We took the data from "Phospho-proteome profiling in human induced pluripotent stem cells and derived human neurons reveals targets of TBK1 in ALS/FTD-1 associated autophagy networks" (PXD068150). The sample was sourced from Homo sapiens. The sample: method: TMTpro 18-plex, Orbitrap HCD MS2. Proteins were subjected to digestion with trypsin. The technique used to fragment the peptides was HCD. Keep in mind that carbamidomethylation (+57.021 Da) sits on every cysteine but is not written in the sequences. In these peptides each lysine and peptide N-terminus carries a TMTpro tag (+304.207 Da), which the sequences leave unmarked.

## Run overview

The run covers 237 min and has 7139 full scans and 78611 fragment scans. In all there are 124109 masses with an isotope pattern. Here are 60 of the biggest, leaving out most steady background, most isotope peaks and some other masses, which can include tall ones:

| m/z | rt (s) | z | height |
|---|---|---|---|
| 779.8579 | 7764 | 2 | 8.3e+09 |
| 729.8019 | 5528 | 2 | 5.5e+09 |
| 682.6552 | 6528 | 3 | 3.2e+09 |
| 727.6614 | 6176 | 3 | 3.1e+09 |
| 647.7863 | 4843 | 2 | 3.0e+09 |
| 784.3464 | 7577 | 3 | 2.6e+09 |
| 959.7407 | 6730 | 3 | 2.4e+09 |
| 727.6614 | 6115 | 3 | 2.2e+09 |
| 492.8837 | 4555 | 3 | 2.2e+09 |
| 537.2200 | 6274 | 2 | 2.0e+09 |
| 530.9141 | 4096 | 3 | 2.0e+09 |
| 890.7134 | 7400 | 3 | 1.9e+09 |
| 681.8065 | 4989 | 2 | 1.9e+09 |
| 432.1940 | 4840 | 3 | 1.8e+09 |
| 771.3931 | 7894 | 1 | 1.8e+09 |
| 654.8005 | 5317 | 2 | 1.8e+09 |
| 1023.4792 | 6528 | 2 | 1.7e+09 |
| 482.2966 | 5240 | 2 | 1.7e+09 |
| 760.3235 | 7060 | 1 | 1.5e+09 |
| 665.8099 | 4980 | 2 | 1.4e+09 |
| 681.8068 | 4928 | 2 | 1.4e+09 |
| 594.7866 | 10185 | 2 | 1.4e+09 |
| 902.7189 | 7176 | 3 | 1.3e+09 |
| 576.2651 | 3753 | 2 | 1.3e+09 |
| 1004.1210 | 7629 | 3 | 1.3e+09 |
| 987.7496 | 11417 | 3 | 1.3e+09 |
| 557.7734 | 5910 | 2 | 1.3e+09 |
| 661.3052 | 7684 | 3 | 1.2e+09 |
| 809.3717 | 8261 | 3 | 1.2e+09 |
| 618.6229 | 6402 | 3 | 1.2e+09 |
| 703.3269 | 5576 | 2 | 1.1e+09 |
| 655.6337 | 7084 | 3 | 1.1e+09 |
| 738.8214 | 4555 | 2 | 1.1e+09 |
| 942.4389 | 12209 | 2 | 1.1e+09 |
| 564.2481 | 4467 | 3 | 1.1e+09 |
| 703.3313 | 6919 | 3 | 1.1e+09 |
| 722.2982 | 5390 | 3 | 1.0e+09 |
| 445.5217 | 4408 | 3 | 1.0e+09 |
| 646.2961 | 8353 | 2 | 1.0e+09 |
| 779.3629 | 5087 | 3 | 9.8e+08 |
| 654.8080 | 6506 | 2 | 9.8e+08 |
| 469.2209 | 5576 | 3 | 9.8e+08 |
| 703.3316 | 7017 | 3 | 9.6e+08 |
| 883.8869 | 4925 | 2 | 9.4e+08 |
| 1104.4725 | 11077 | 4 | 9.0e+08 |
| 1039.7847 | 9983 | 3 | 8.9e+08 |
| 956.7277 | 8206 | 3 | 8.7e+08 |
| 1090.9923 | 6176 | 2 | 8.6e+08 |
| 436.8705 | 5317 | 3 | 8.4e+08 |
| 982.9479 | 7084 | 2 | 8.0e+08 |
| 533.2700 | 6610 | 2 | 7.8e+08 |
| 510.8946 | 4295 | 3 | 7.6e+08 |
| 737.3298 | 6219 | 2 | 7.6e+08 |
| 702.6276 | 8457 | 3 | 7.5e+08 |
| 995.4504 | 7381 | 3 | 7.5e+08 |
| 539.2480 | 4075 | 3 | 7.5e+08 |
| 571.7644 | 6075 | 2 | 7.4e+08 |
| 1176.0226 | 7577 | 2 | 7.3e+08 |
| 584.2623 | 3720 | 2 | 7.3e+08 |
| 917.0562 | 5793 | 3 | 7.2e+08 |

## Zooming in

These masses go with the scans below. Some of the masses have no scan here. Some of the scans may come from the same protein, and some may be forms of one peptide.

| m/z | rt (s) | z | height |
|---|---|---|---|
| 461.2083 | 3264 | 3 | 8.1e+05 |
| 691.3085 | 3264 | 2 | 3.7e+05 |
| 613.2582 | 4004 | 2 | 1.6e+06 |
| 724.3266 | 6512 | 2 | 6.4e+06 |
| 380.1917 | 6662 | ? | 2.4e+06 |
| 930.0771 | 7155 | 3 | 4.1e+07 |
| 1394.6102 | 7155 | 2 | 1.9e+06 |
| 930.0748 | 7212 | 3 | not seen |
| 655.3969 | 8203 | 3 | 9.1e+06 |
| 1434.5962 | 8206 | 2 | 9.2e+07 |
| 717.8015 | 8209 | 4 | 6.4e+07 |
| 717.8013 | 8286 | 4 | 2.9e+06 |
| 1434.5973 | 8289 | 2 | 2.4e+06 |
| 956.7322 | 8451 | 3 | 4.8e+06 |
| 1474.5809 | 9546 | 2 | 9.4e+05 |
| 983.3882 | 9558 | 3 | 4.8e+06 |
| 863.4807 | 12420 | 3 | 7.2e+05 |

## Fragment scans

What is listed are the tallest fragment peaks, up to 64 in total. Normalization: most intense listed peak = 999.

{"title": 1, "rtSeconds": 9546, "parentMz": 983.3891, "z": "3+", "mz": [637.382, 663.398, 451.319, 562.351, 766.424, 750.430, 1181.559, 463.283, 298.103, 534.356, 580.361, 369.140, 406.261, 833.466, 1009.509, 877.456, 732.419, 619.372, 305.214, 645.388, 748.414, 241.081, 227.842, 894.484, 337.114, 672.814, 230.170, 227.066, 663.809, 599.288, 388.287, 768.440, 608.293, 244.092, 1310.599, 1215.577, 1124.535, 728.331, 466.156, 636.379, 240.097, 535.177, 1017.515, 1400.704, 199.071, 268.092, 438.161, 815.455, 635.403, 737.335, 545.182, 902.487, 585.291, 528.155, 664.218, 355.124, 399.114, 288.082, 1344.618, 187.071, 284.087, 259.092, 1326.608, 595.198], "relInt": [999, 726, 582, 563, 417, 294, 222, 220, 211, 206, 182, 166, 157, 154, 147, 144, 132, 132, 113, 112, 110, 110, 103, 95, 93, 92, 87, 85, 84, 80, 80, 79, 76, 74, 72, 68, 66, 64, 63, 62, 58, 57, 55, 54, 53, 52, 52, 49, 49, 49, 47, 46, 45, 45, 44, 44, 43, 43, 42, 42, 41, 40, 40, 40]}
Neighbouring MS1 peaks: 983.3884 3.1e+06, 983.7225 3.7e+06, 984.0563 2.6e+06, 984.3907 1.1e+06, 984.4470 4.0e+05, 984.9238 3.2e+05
Identified fragments: 187.071: int(EG) | 241.081: int(EE-H2O) | 244.092: int(DQ) | 259.092: int(EE) | 288.082: int(GDD) | 305.214: cleaved tag | 406.261: b1 | 451.319: y1 | 463.283: b2 | 534.356: a3 | 562.351: b3 | 580.361: y2 | 619.372: y3-H2O | 635.403: a4 | 637.382: y3 | 645.388: b4-H2O | 663.398: b4 | 732.419: b5-H2O | 748.414: y4-H2O | 750.430: b5 | 766.424: y4 | 833.466: b6-H3PO4 | 877.456: y5-NH3 | 894.484: y5 | 1009.509: y6 | 1124.535: y7 | 1181.559: y8 | 1310.599: y9
Best match: TGVTST[+79.9663]S[+79.9663]DS[+79.9663]EEEGDDQEGEK - strong

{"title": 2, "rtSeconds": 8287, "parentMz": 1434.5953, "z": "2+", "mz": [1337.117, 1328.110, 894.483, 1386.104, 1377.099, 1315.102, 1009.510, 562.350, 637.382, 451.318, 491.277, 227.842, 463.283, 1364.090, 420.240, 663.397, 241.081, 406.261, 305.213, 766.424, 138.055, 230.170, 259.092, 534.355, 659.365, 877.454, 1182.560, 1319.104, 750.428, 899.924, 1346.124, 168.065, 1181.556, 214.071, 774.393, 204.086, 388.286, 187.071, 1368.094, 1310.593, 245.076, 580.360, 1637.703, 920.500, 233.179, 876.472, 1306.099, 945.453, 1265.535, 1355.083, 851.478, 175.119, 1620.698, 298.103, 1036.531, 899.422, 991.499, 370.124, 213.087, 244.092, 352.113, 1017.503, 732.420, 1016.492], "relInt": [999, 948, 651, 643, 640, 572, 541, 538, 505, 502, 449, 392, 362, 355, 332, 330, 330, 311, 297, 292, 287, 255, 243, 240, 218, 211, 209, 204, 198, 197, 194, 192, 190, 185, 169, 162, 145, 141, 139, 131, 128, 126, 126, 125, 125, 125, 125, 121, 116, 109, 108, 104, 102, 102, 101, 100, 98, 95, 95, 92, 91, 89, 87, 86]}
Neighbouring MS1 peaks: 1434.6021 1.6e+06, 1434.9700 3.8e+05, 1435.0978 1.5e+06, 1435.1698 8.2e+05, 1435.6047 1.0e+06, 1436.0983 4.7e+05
Against scan 1, this peptide measures about 79.97 Da lighter. Recurring here: scan 1's y1, y2, y3, y4, y5, y6, y8 and y9.
Identified fragments: 305.213: cleaved tag | 406.261: b1 | 451.318: y1 | 463.283: b2 | 534.355: a3 | 562.350: b3 | 580.360: y2 | 637.382: y3 | 663.397: b4 | 732.420: b5-H2O | 750.428: b5 | 766.424: y4 | 851.478: b6 | 876.472: y5-H2O | 877.454: y5-NH3 | 894.483: y5 | 920.500: b7-H3PO4 | 991.499: y6-H2O | 1009.510: y6 | 1181.556: y8 | 1182.560: y8+i | 1310.593: y9 | 1637.703: y12-H3PO4
Best match: TGVTSTS[+79.9663]DS[+79.9663]EEEGDDQEGEK - strong

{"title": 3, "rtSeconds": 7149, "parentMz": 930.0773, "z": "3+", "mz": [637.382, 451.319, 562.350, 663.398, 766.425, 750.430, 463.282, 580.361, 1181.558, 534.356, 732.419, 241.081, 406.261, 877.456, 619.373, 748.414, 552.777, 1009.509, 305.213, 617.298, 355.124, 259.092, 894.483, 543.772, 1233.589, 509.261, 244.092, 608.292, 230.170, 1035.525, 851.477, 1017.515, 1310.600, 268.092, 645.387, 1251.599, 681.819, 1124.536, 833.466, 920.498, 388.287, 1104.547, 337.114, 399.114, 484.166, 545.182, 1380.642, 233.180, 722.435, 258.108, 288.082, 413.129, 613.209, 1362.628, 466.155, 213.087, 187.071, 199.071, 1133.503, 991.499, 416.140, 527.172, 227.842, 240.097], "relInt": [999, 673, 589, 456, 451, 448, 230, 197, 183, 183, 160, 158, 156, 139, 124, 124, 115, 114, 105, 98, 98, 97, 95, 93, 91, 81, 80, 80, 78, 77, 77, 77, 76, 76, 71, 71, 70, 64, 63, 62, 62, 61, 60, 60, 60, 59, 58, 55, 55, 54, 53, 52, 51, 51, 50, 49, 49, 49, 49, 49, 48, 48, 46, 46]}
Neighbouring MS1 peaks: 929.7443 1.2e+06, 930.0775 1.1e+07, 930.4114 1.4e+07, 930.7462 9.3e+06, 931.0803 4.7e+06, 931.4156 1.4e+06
Against scan 2, this peptide measures about 79.97 Da lighter. The peaks in common include scan 2's y1, y2, y3, y4, y5, y6, y8 and y9.
Identified fragments: 187.071: int(EG) | 240.097: int(QE-H2O) | 241.081: int(EE-H2O) | 244.092: int(DQ) | 258.108: int(QE) | 259.092: int(EE) | 288.082: int(GDD) | 305.213: cleaved tag | 406.261: b1 | 416.140: int(GDDQ) | 451.319: y1 | 463.282: b2 | 534.356: a3 | 562.350: b3 | 580.361: y2 | 619.373: y3-H2O | 637.382: y3 | 645.387: b4-H2O | 663.398: b4 | 722.435: a5 | 732.419: b5-H2O | 748.414: y4-H2O | 750.430: b5 | 766.425: y4 | 833.466: b6-H2O | 851.477: b6 | 877.456: y5-NH3 | 894.483: y5 | 920.498: b7-H3PO4 | 991.499: y6-H2O | 1009.509: y6 | 1035.525: b8-H3PO4 | 1124.536: y7 | 1133.503: b8 | 1181.558: y8 | 1251.599: b10-H3PO4 | 1310.600: y9 | 1380.642: b11-H3PO4
Best match: TGVTSTS[+79.9663]DSEEEGDDQEGEK - strong / TGVTSTSDS[+79.9663]EEEGDDQEGEK - very weak

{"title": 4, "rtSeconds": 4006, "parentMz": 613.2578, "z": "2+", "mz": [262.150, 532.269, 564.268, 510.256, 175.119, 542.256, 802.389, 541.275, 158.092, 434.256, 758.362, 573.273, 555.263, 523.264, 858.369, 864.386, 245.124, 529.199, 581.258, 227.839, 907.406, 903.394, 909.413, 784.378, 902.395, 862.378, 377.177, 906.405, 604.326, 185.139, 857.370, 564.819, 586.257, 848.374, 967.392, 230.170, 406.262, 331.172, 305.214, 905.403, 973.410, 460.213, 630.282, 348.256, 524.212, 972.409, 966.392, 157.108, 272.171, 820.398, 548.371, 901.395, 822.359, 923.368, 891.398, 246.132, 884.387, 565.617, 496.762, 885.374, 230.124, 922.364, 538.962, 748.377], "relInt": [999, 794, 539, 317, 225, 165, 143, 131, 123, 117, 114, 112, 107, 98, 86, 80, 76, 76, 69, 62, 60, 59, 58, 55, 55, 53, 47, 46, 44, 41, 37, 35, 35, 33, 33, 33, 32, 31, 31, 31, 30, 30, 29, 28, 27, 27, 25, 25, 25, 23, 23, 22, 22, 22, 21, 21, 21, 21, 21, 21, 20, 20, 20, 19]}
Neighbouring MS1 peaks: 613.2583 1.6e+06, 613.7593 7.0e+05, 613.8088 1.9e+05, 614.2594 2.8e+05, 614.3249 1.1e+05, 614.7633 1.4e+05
Identified fragments: 157.108: y1-H2O | 158.092: y1-NH3 | 175.119: y1 | 245.124: y2-NH3 | 262.150: y2 | 305.214: cleaved tag | 377.177: y3 | 406.262: a1 | 434.256: b1 | 460.213: y4-CH4SO | 524.212: y4 | 564.268: prec-H3PO4²⁺ | 581.258: prec-CH4SO²⁺ | 604.326: b3-H3PO4
Best match: ETS[+79.9663]M[+15.9949]DSR - weak / ET[+79.9663]SM[+15.9949]DSR - weak

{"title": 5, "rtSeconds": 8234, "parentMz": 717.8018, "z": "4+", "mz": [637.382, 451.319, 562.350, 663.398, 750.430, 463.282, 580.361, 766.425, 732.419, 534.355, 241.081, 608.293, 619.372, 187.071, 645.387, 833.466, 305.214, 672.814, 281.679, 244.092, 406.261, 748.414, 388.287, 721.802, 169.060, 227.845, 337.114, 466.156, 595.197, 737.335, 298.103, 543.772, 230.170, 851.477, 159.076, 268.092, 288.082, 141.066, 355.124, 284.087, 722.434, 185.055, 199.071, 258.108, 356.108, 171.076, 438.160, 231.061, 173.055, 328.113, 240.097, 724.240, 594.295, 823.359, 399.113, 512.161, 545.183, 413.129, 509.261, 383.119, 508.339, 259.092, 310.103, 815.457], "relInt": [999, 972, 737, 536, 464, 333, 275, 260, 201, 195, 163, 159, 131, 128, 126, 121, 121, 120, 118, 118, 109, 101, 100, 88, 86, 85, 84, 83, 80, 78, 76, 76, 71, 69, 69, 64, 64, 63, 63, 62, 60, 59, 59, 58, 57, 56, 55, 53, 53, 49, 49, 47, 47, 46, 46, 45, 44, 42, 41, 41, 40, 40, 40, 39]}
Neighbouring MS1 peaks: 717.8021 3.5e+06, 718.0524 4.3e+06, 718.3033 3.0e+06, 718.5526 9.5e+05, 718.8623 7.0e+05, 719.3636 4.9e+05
Same neutral mass as scan 2, in a different charge state. Shared peaks include scan 2's b3, b4, b5, b6, y1, y2, y3 and y4.
Identified fragments: 159.076: int(EG-CO) | 169.060: int(EG-H2O) | 173.055: int(GD) | 187.071: int(EG) | 231.061: int(DD) | 240.097: int(QE-H2O) | 241.081: int(EE-H2O) | 244.092: int(DQ) | 258.108: int(QE) | 259.092: int(EE) | 281.679: y2-H2O²⁺ | 288.082: int(GDD) | 305.214: cleaved tag | 406.261: b1 | 451.319: y1 | 463.282: b2 | 534.355: a3 | 562.350: b3 | 580.361: y2 | 619.372: y3-H2O | 637.382: y3 | 645.387: b4-H2O | 663.398: b4 | 722.434: a5 | 732.419: b5-H2O | 748.414: y4-H2O | 750.430: b5 | 766.425: y4 | 833.466: b6-H2O | 851.477: b6
Best match: TGVTSTS[+79.9663]DS[+79.9663]EEEGDDQEGEK - strong

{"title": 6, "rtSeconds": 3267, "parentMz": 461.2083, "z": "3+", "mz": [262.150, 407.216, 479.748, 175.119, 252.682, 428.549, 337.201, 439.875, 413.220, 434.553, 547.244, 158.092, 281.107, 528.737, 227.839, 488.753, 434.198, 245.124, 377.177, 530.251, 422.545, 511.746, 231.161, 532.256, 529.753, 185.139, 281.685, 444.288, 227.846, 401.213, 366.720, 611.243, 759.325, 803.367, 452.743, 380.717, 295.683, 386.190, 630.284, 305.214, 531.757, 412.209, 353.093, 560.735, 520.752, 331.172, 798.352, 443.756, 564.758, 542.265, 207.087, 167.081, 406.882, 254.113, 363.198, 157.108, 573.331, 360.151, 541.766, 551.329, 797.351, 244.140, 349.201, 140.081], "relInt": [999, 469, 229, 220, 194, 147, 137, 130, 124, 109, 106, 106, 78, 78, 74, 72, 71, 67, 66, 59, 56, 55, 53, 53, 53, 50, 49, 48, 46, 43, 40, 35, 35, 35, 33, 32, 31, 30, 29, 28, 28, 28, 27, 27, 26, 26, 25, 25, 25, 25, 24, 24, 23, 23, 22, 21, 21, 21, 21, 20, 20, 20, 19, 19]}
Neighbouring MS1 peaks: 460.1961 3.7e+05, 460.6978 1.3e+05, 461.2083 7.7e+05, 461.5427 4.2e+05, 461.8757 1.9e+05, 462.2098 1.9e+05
Identified fragments: 157.108: y1-H2O | 158.092: y1-NH3 | 175.119: y1 | 231.161: b1²⁺ | 244.140: y2-H2O | 245.124: y2-NH3 | 262.150: y2 | 295.683: b2²⁺ | 305.214: cleaved tag | 337.201: b3-H3PO4²⁺ | 360.151: y3-NH3 | 377.177: y3 | 380.717: b4-H3PO4²⁺ | 386.190: b3²⁺ | 428.549: prec-H3PO4³⁺ | 439.875: prec-CH4SO³⁺ | 511.746: b6-H3PO4²⁺ | 547.244: y5-CH4SO | 560.735: b6²⁺ | 573.331: b2-NH3 | 611.243: y5
Best match: RET[+79.9663]SM[+15.9949]DSR - very strong

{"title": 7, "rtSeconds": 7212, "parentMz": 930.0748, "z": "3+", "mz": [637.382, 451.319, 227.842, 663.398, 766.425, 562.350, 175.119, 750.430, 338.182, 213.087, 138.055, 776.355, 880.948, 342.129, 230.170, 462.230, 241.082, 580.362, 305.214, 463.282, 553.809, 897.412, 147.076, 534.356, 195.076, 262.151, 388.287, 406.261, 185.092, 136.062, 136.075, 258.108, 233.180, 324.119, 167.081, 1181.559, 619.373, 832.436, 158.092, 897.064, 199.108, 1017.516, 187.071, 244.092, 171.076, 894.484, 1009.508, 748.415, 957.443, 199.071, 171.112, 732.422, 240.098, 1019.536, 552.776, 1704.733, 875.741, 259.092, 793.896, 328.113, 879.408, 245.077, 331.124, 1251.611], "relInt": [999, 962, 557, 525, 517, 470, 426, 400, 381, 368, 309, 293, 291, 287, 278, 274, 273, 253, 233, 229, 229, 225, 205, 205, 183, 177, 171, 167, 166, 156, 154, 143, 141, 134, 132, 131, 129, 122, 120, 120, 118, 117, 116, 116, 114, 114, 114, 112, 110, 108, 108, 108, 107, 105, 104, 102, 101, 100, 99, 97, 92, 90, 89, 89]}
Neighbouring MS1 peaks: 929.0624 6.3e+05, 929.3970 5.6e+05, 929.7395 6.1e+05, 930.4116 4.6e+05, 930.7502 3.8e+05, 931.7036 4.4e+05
Same precursor as scan 3. The peaks in common include that scan's b5, y1, y2, y3, y4, y5, y6 and y8.
Identified fragments: 187.071: int(EG) | 240.098: int(QE-H2O) | 241.082: int(EE-H2O) | 244.092: int(DQ) | 258.108: int(QE) | 259.092: int(EE) | 305.214: cleaved tag | 406.261: b1 | 451.319: y1 | 463.282: b2 | 534.356: a3 | 562.350: b3 | 580.362: y2 | 619.373: y3-H2O | 637.382: y3 | 663.398: b4 | 732.422: b5-H2O | 748.415: y4-H2O | 750.430: b5 | 766.425: y4 | 894.484: y5 | 897.412: prec-H3PO4³⁺ | 1009.508: y6 | 1181.559: y8 | 1251.611: b10-H3PO4
Best match: TGVTSTS[+79.9663]DSEEEGDDQEGEK - weak / TGVTST[+79.9663]SDSEEEGDDQEGEK - very weak / TGVTSTSDS[+79.9663]EEEGDDQEGEK - very weak

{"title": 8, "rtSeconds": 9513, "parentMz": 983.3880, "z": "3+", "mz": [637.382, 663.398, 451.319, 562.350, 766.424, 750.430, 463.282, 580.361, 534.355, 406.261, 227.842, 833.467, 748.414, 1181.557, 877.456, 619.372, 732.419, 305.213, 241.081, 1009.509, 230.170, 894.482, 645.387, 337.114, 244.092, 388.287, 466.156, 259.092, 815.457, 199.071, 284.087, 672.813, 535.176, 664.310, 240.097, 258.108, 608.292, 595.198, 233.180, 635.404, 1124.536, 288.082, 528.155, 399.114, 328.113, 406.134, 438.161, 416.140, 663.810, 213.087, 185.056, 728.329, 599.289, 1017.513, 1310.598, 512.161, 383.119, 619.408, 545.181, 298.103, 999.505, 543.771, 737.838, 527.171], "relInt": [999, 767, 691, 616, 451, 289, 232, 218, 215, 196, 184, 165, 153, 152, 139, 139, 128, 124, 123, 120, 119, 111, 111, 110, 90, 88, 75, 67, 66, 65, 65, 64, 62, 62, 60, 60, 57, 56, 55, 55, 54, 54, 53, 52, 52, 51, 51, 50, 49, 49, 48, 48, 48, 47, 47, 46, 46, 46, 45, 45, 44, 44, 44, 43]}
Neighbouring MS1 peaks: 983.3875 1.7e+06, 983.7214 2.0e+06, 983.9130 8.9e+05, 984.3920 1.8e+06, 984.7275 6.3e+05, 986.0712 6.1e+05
The same precursor as scan 1. Shared peaks include that scan's y2, y3, y4, y5, y6, y7, y8 and y9.
Identified fragments: 240.097: int(QE-H2O) | 241.081: int(EE-H2O) | 244.092: int(DQ) | 258.108: int(QE) | 259.092: int(EE) | 288.082: int(GDD) | 305.213: cleaved tag | 406.261: b1 | 416.140: int(GDDQ) | 451.319: y1 | 463.282: b2 | 534.355: a3 | 562.350: b3 | 580.361: y2 | 619.372: y3-H2O | 635.404: a4 | 637.382: y3 | 645.387: b4-H2O | 663.398: b4 | 732.419: b5-H2O | 748.414: y4-H2O | 750.430: b5 | 766.424: y4 | 833.467: b6-H3PO4 | 877.456: y5-NH3 | 894.482: y5 | 1009.509: y6 | 1124.536: y7 | 1181.557: y8 | 1310.598: y9
Best match: TGVTST[+79.9663]S[+79.9663]DS[+79.9663]EEEGDDQEGEK - strong

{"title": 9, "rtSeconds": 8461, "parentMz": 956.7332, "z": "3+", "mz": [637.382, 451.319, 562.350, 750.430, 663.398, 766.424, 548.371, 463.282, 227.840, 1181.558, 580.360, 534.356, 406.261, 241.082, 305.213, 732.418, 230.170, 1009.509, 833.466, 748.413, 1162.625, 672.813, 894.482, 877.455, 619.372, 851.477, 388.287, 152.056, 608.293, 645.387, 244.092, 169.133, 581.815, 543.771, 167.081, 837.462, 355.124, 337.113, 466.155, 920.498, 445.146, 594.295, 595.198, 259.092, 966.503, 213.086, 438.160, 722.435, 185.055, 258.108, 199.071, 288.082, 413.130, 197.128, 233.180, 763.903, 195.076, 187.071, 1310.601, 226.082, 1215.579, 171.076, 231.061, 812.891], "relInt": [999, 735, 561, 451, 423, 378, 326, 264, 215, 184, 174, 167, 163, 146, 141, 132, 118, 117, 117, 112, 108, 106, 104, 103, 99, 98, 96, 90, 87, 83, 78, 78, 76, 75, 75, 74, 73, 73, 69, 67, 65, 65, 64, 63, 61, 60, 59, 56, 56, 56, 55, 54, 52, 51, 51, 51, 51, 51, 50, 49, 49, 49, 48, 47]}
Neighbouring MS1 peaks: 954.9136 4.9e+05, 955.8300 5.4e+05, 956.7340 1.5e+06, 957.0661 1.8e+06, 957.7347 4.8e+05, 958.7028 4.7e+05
Same neutral mass as scan 5, in a different charge state, but 4 min later. Shared peaks include that scan's b3, b4, b5, b6, y1, y2, y3 and y4.
Identified fragments: 187.071: int(EG) | 231.061: int(DD) | 241.082: int(EE-H2O) | 244.092: int(DQ) | 258.108: int(QE) | 259.092: int(EE) | 288.082: int(GDD) | 305.213: cleaved tag | 406.261: b1 | 451.319: y1 | 463.282: b2 | 534.356: a3 | 562.350: b3 | 580.360: y2 | 619.372: y3-H2O | 637.382: y3 | 645.387: b4-H2O | 663.398: b4 | 722.435: a5 | 732.418: b5-H2O | 748.413: y4-H2O | 750.430: b5 | 766.424: y4 | 833.466: b6-H2O | 851.477: b6 | 877.455: y5-NH3 | 894.482: y5 | 920.498: b7-H3PO4 | 1009.509: y6 | 1181.558: y8 | 1310.601: y9
Best match: TGVTSTS[+79.9663]DS[+79.9663]EEEGDDQEGEK - strong

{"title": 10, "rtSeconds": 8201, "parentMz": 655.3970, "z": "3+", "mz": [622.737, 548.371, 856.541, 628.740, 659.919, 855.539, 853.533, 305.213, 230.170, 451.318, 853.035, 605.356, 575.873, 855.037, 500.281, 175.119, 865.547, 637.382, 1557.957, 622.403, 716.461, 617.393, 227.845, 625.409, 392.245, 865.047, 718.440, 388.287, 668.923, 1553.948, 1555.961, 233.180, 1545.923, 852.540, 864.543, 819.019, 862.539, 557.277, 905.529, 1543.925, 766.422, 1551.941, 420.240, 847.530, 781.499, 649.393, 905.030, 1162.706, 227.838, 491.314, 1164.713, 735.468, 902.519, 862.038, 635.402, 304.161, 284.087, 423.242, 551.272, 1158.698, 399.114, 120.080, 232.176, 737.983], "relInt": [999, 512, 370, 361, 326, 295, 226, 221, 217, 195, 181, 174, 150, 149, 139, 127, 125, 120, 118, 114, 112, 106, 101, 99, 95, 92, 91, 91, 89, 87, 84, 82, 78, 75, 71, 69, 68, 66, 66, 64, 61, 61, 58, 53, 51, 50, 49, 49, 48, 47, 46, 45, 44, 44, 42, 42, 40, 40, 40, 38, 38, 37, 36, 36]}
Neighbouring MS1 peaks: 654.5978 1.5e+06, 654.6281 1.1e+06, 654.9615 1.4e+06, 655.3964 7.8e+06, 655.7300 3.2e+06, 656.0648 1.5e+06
Identified fragments: 305.213: cleaved tag | 392.245: b1 | 451.318: y1 | 491.314: b2 | 548.371: y2 | 575.873: b5²⁺ | 605.356: b3 | 617.393: y3-H3PO4 | 622.737: prec-H3PO4³⁺ | 625.409: b6²⁺ | 649.393: prec-H2O³⁺ | 659.919: b7-H3PO4²⁺ | 716.461: y4-H3PO4 | 718.440: b4 | 737.983: y8-H3PO4²⁺
Best match: SVNLKVS[+79.9663]PK - very strong

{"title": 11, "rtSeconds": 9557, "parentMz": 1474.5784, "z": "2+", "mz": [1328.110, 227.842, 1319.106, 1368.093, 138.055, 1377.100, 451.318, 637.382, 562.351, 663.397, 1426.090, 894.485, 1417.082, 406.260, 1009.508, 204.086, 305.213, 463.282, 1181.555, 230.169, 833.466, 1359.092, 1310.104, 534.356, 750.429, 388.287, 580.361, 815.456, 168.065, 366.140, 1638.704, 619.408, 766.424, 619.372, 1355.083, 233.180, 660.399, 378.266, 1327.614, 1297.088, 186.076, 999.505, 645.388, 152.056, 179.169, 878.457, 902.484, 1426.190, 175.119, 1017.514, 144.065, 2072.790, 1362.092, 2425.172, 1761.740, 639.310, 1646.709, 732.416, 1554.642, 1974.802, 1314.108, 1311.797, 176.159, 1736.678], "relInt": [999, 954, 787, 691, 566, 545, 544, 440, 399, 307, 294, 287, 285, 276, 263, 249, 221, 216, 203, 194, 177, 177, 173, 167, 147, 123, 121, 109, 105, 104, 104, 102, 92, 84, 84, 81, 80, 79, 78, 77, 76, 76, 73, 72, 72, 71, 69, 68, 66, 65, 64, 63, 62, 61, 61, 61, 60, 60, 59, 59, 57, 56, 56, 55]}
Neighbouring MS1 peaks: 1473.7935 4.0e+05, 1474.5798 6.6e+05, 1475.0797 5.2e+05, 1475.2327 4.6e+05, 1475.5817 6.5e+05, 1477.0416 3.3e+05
The same neutral mass as scan 8, in a different charge state. Recurring here: scan 8's b5, y1, y2, y3, y4, y5, y6 and y8.
Identified fragments: 305.213: cleaved tag | 378.266: a1 | 406.260: b1 | 451.318: y1 | 463.282: b2 | 534.356: a3 | 562.351: b3 | 580.361: y2 | 619.372: y3-H2O | 637.382: y3 | 645.388: b4-H2O | 663.397: b4 | 732.416: b5-H2O | 750.429: b5 | 766.424: y4 | 833.466: b6-H3PO4 | 894.485: y5 | 1009.508: y6 | 1181.555: y8
Best match: TGVTST[+79.9663]S[+79.9663]DS[+79.9663]EEEGDDQEGEK - strong

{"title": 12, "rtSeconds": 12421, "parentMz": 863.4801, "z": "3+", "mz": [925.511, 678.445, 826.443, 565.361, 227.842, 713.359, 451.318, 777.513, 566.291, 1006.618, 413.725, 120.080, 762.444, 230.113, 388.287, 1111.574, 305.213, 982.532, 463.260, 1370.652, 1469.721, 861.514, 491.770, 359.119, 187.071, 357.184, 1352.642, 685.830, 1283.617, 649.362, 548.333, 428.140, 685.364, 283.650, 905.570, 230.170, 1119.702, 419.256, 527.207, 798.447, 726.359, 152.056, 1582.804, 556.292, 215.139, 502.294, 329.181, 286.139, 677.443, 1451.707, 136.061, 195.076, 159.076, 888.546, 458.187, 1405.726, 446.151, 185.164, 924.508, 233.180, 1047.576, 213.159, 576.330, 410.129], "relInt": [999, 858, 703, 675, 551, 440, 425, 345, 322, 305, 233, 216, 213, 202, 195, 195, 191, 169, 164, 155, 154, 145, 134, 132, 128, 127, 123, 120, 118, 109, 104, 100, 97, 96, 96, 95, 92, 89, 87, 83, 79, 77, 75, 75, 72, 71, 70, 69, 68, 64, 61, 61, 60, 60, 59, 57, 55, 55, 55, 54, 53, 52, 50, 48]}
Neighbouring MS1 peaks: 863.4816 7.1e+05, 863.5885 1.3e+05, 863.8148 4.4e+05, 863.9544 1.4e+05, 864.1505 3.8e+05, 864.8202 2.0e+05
Identified fragments: 120.080: imm. F | 159.076: int(GE-CO) | 185.164: int(LV-CO) | 187.071: int(GE) | 213.159: int(LV) | 215.139: int(IT) | 230.113: int(TQ) | 286.139: int(VGE) | 305.213: cleaved tag | 329.181: int(TQV) | 359.119: int(GEGD) | 419.256: b1 | 451.318: y1 | 502.294: b2-CH4SO | 548.333: y2-NH3 | 565.361: y2 | 566.291: b2 | 649.362: b3-CH4SO | 678.445: y3 | 685.364: a3 | 713.359: b3 | 762.444: b4-CH4SO | 777.513: y4 | 798.447: a4 | 826.443: b4 | 861.514: b5-CH4SO | 888.546: y5-NH3 | 905.570: y5 | 925.511: b5 | 982.532: b6 | 1006.618: y6 | 1047.576: b7-CH4SO | 1111.574: b7 | 1119.702: y7 | 1283.617: b9 | 1352.642: b10-H2O | 1370.652: b10 | 1405.726: b11-CH4SO | 1451.707: b11-H2O | 1469.721: b11 | 1582.804: b12
Best match: NM[+15.9949]FLVGEGDSVITQVLNK - very strong

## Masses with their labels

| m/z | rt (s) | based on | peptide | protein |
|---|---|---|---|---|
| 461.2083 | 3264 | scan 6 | RET[+79.9663]SM[+15.9949]DSR | PSIP1 |
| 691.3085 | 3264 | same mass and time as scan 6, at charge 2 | RET[+79.9663]SM[+15.9949]DSR | PSIP1 |
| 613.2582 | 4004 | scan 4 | ETS[+79.9663]M[+15.9949]DSR (site uncertain) | PSIP1 |
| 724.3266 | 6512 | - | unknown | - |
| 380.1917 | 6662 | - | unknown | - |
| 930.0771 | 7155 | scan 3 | TGVTSTS[+79.9663]DSEEEGDDQEGEK (site uncertain) | PSIP1 |
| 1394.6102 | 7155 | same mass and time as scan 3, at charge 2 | TGVTSTS[+79.9663]DSEEEGDDQEGEK (site uncertain) | PSIP1 |
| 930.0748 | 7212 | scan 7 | TGVTSTS[+79.9663]DSEEEGDDQEGEK (site uncertain) | PSIP1 |
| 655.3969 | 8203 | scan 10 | SVNLKVS[+79.9663]PK | PSIP1 |
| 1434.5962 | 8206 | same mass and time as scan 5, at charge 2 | TGVTSTS[+79.9663]DS[+79.9663]EEEGDDQEGEK | PSIP1 |
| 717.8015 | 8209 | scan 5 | TGVTSTS[+79.9663]DS[+79.9663]EEEGDDQEGEK | PSIP1 |
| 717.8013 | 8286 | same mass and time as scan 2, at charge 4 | TGVTSTS[+79.9663]DS[+79.9663]EEEGDDQEGEK | PSIP1 |
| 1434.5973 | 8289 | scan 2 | TGVTSTS[+79.9663]DS[+79.9663]EEEGDDQEGEK | PSIP1 |
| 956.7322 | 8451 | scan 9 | TGVTSTS[+79.9663]DS[+79.9663]EEEGDDQEGEK | PSIP1 |
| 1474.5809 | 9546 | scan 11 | TGVTST[+79.9663]S[+79.9663]DS[+79.9663]EEEGDDQEGEK | PSIP1 |
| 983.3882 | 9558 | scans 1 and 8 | TGVTST[+79.9663]S[+79.9663]DS[+79.9663]EEEGDDQEGEK | PSIP1 |
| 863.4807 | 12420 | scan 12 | NM[+15.9949]FLVGEGDSVITQVLNK | PSIP1 |

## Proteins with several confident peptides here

- Scans 1, 2, 3, 4, 5, 6, 7, 8, 9, 10, 11 and 12: 5 peptides of PC4 and SFRS1-interacting protein (PSIP1, O75475). These scans cover residues 171-179, 267-286, 344-351 and 425-442 of its 530 residues.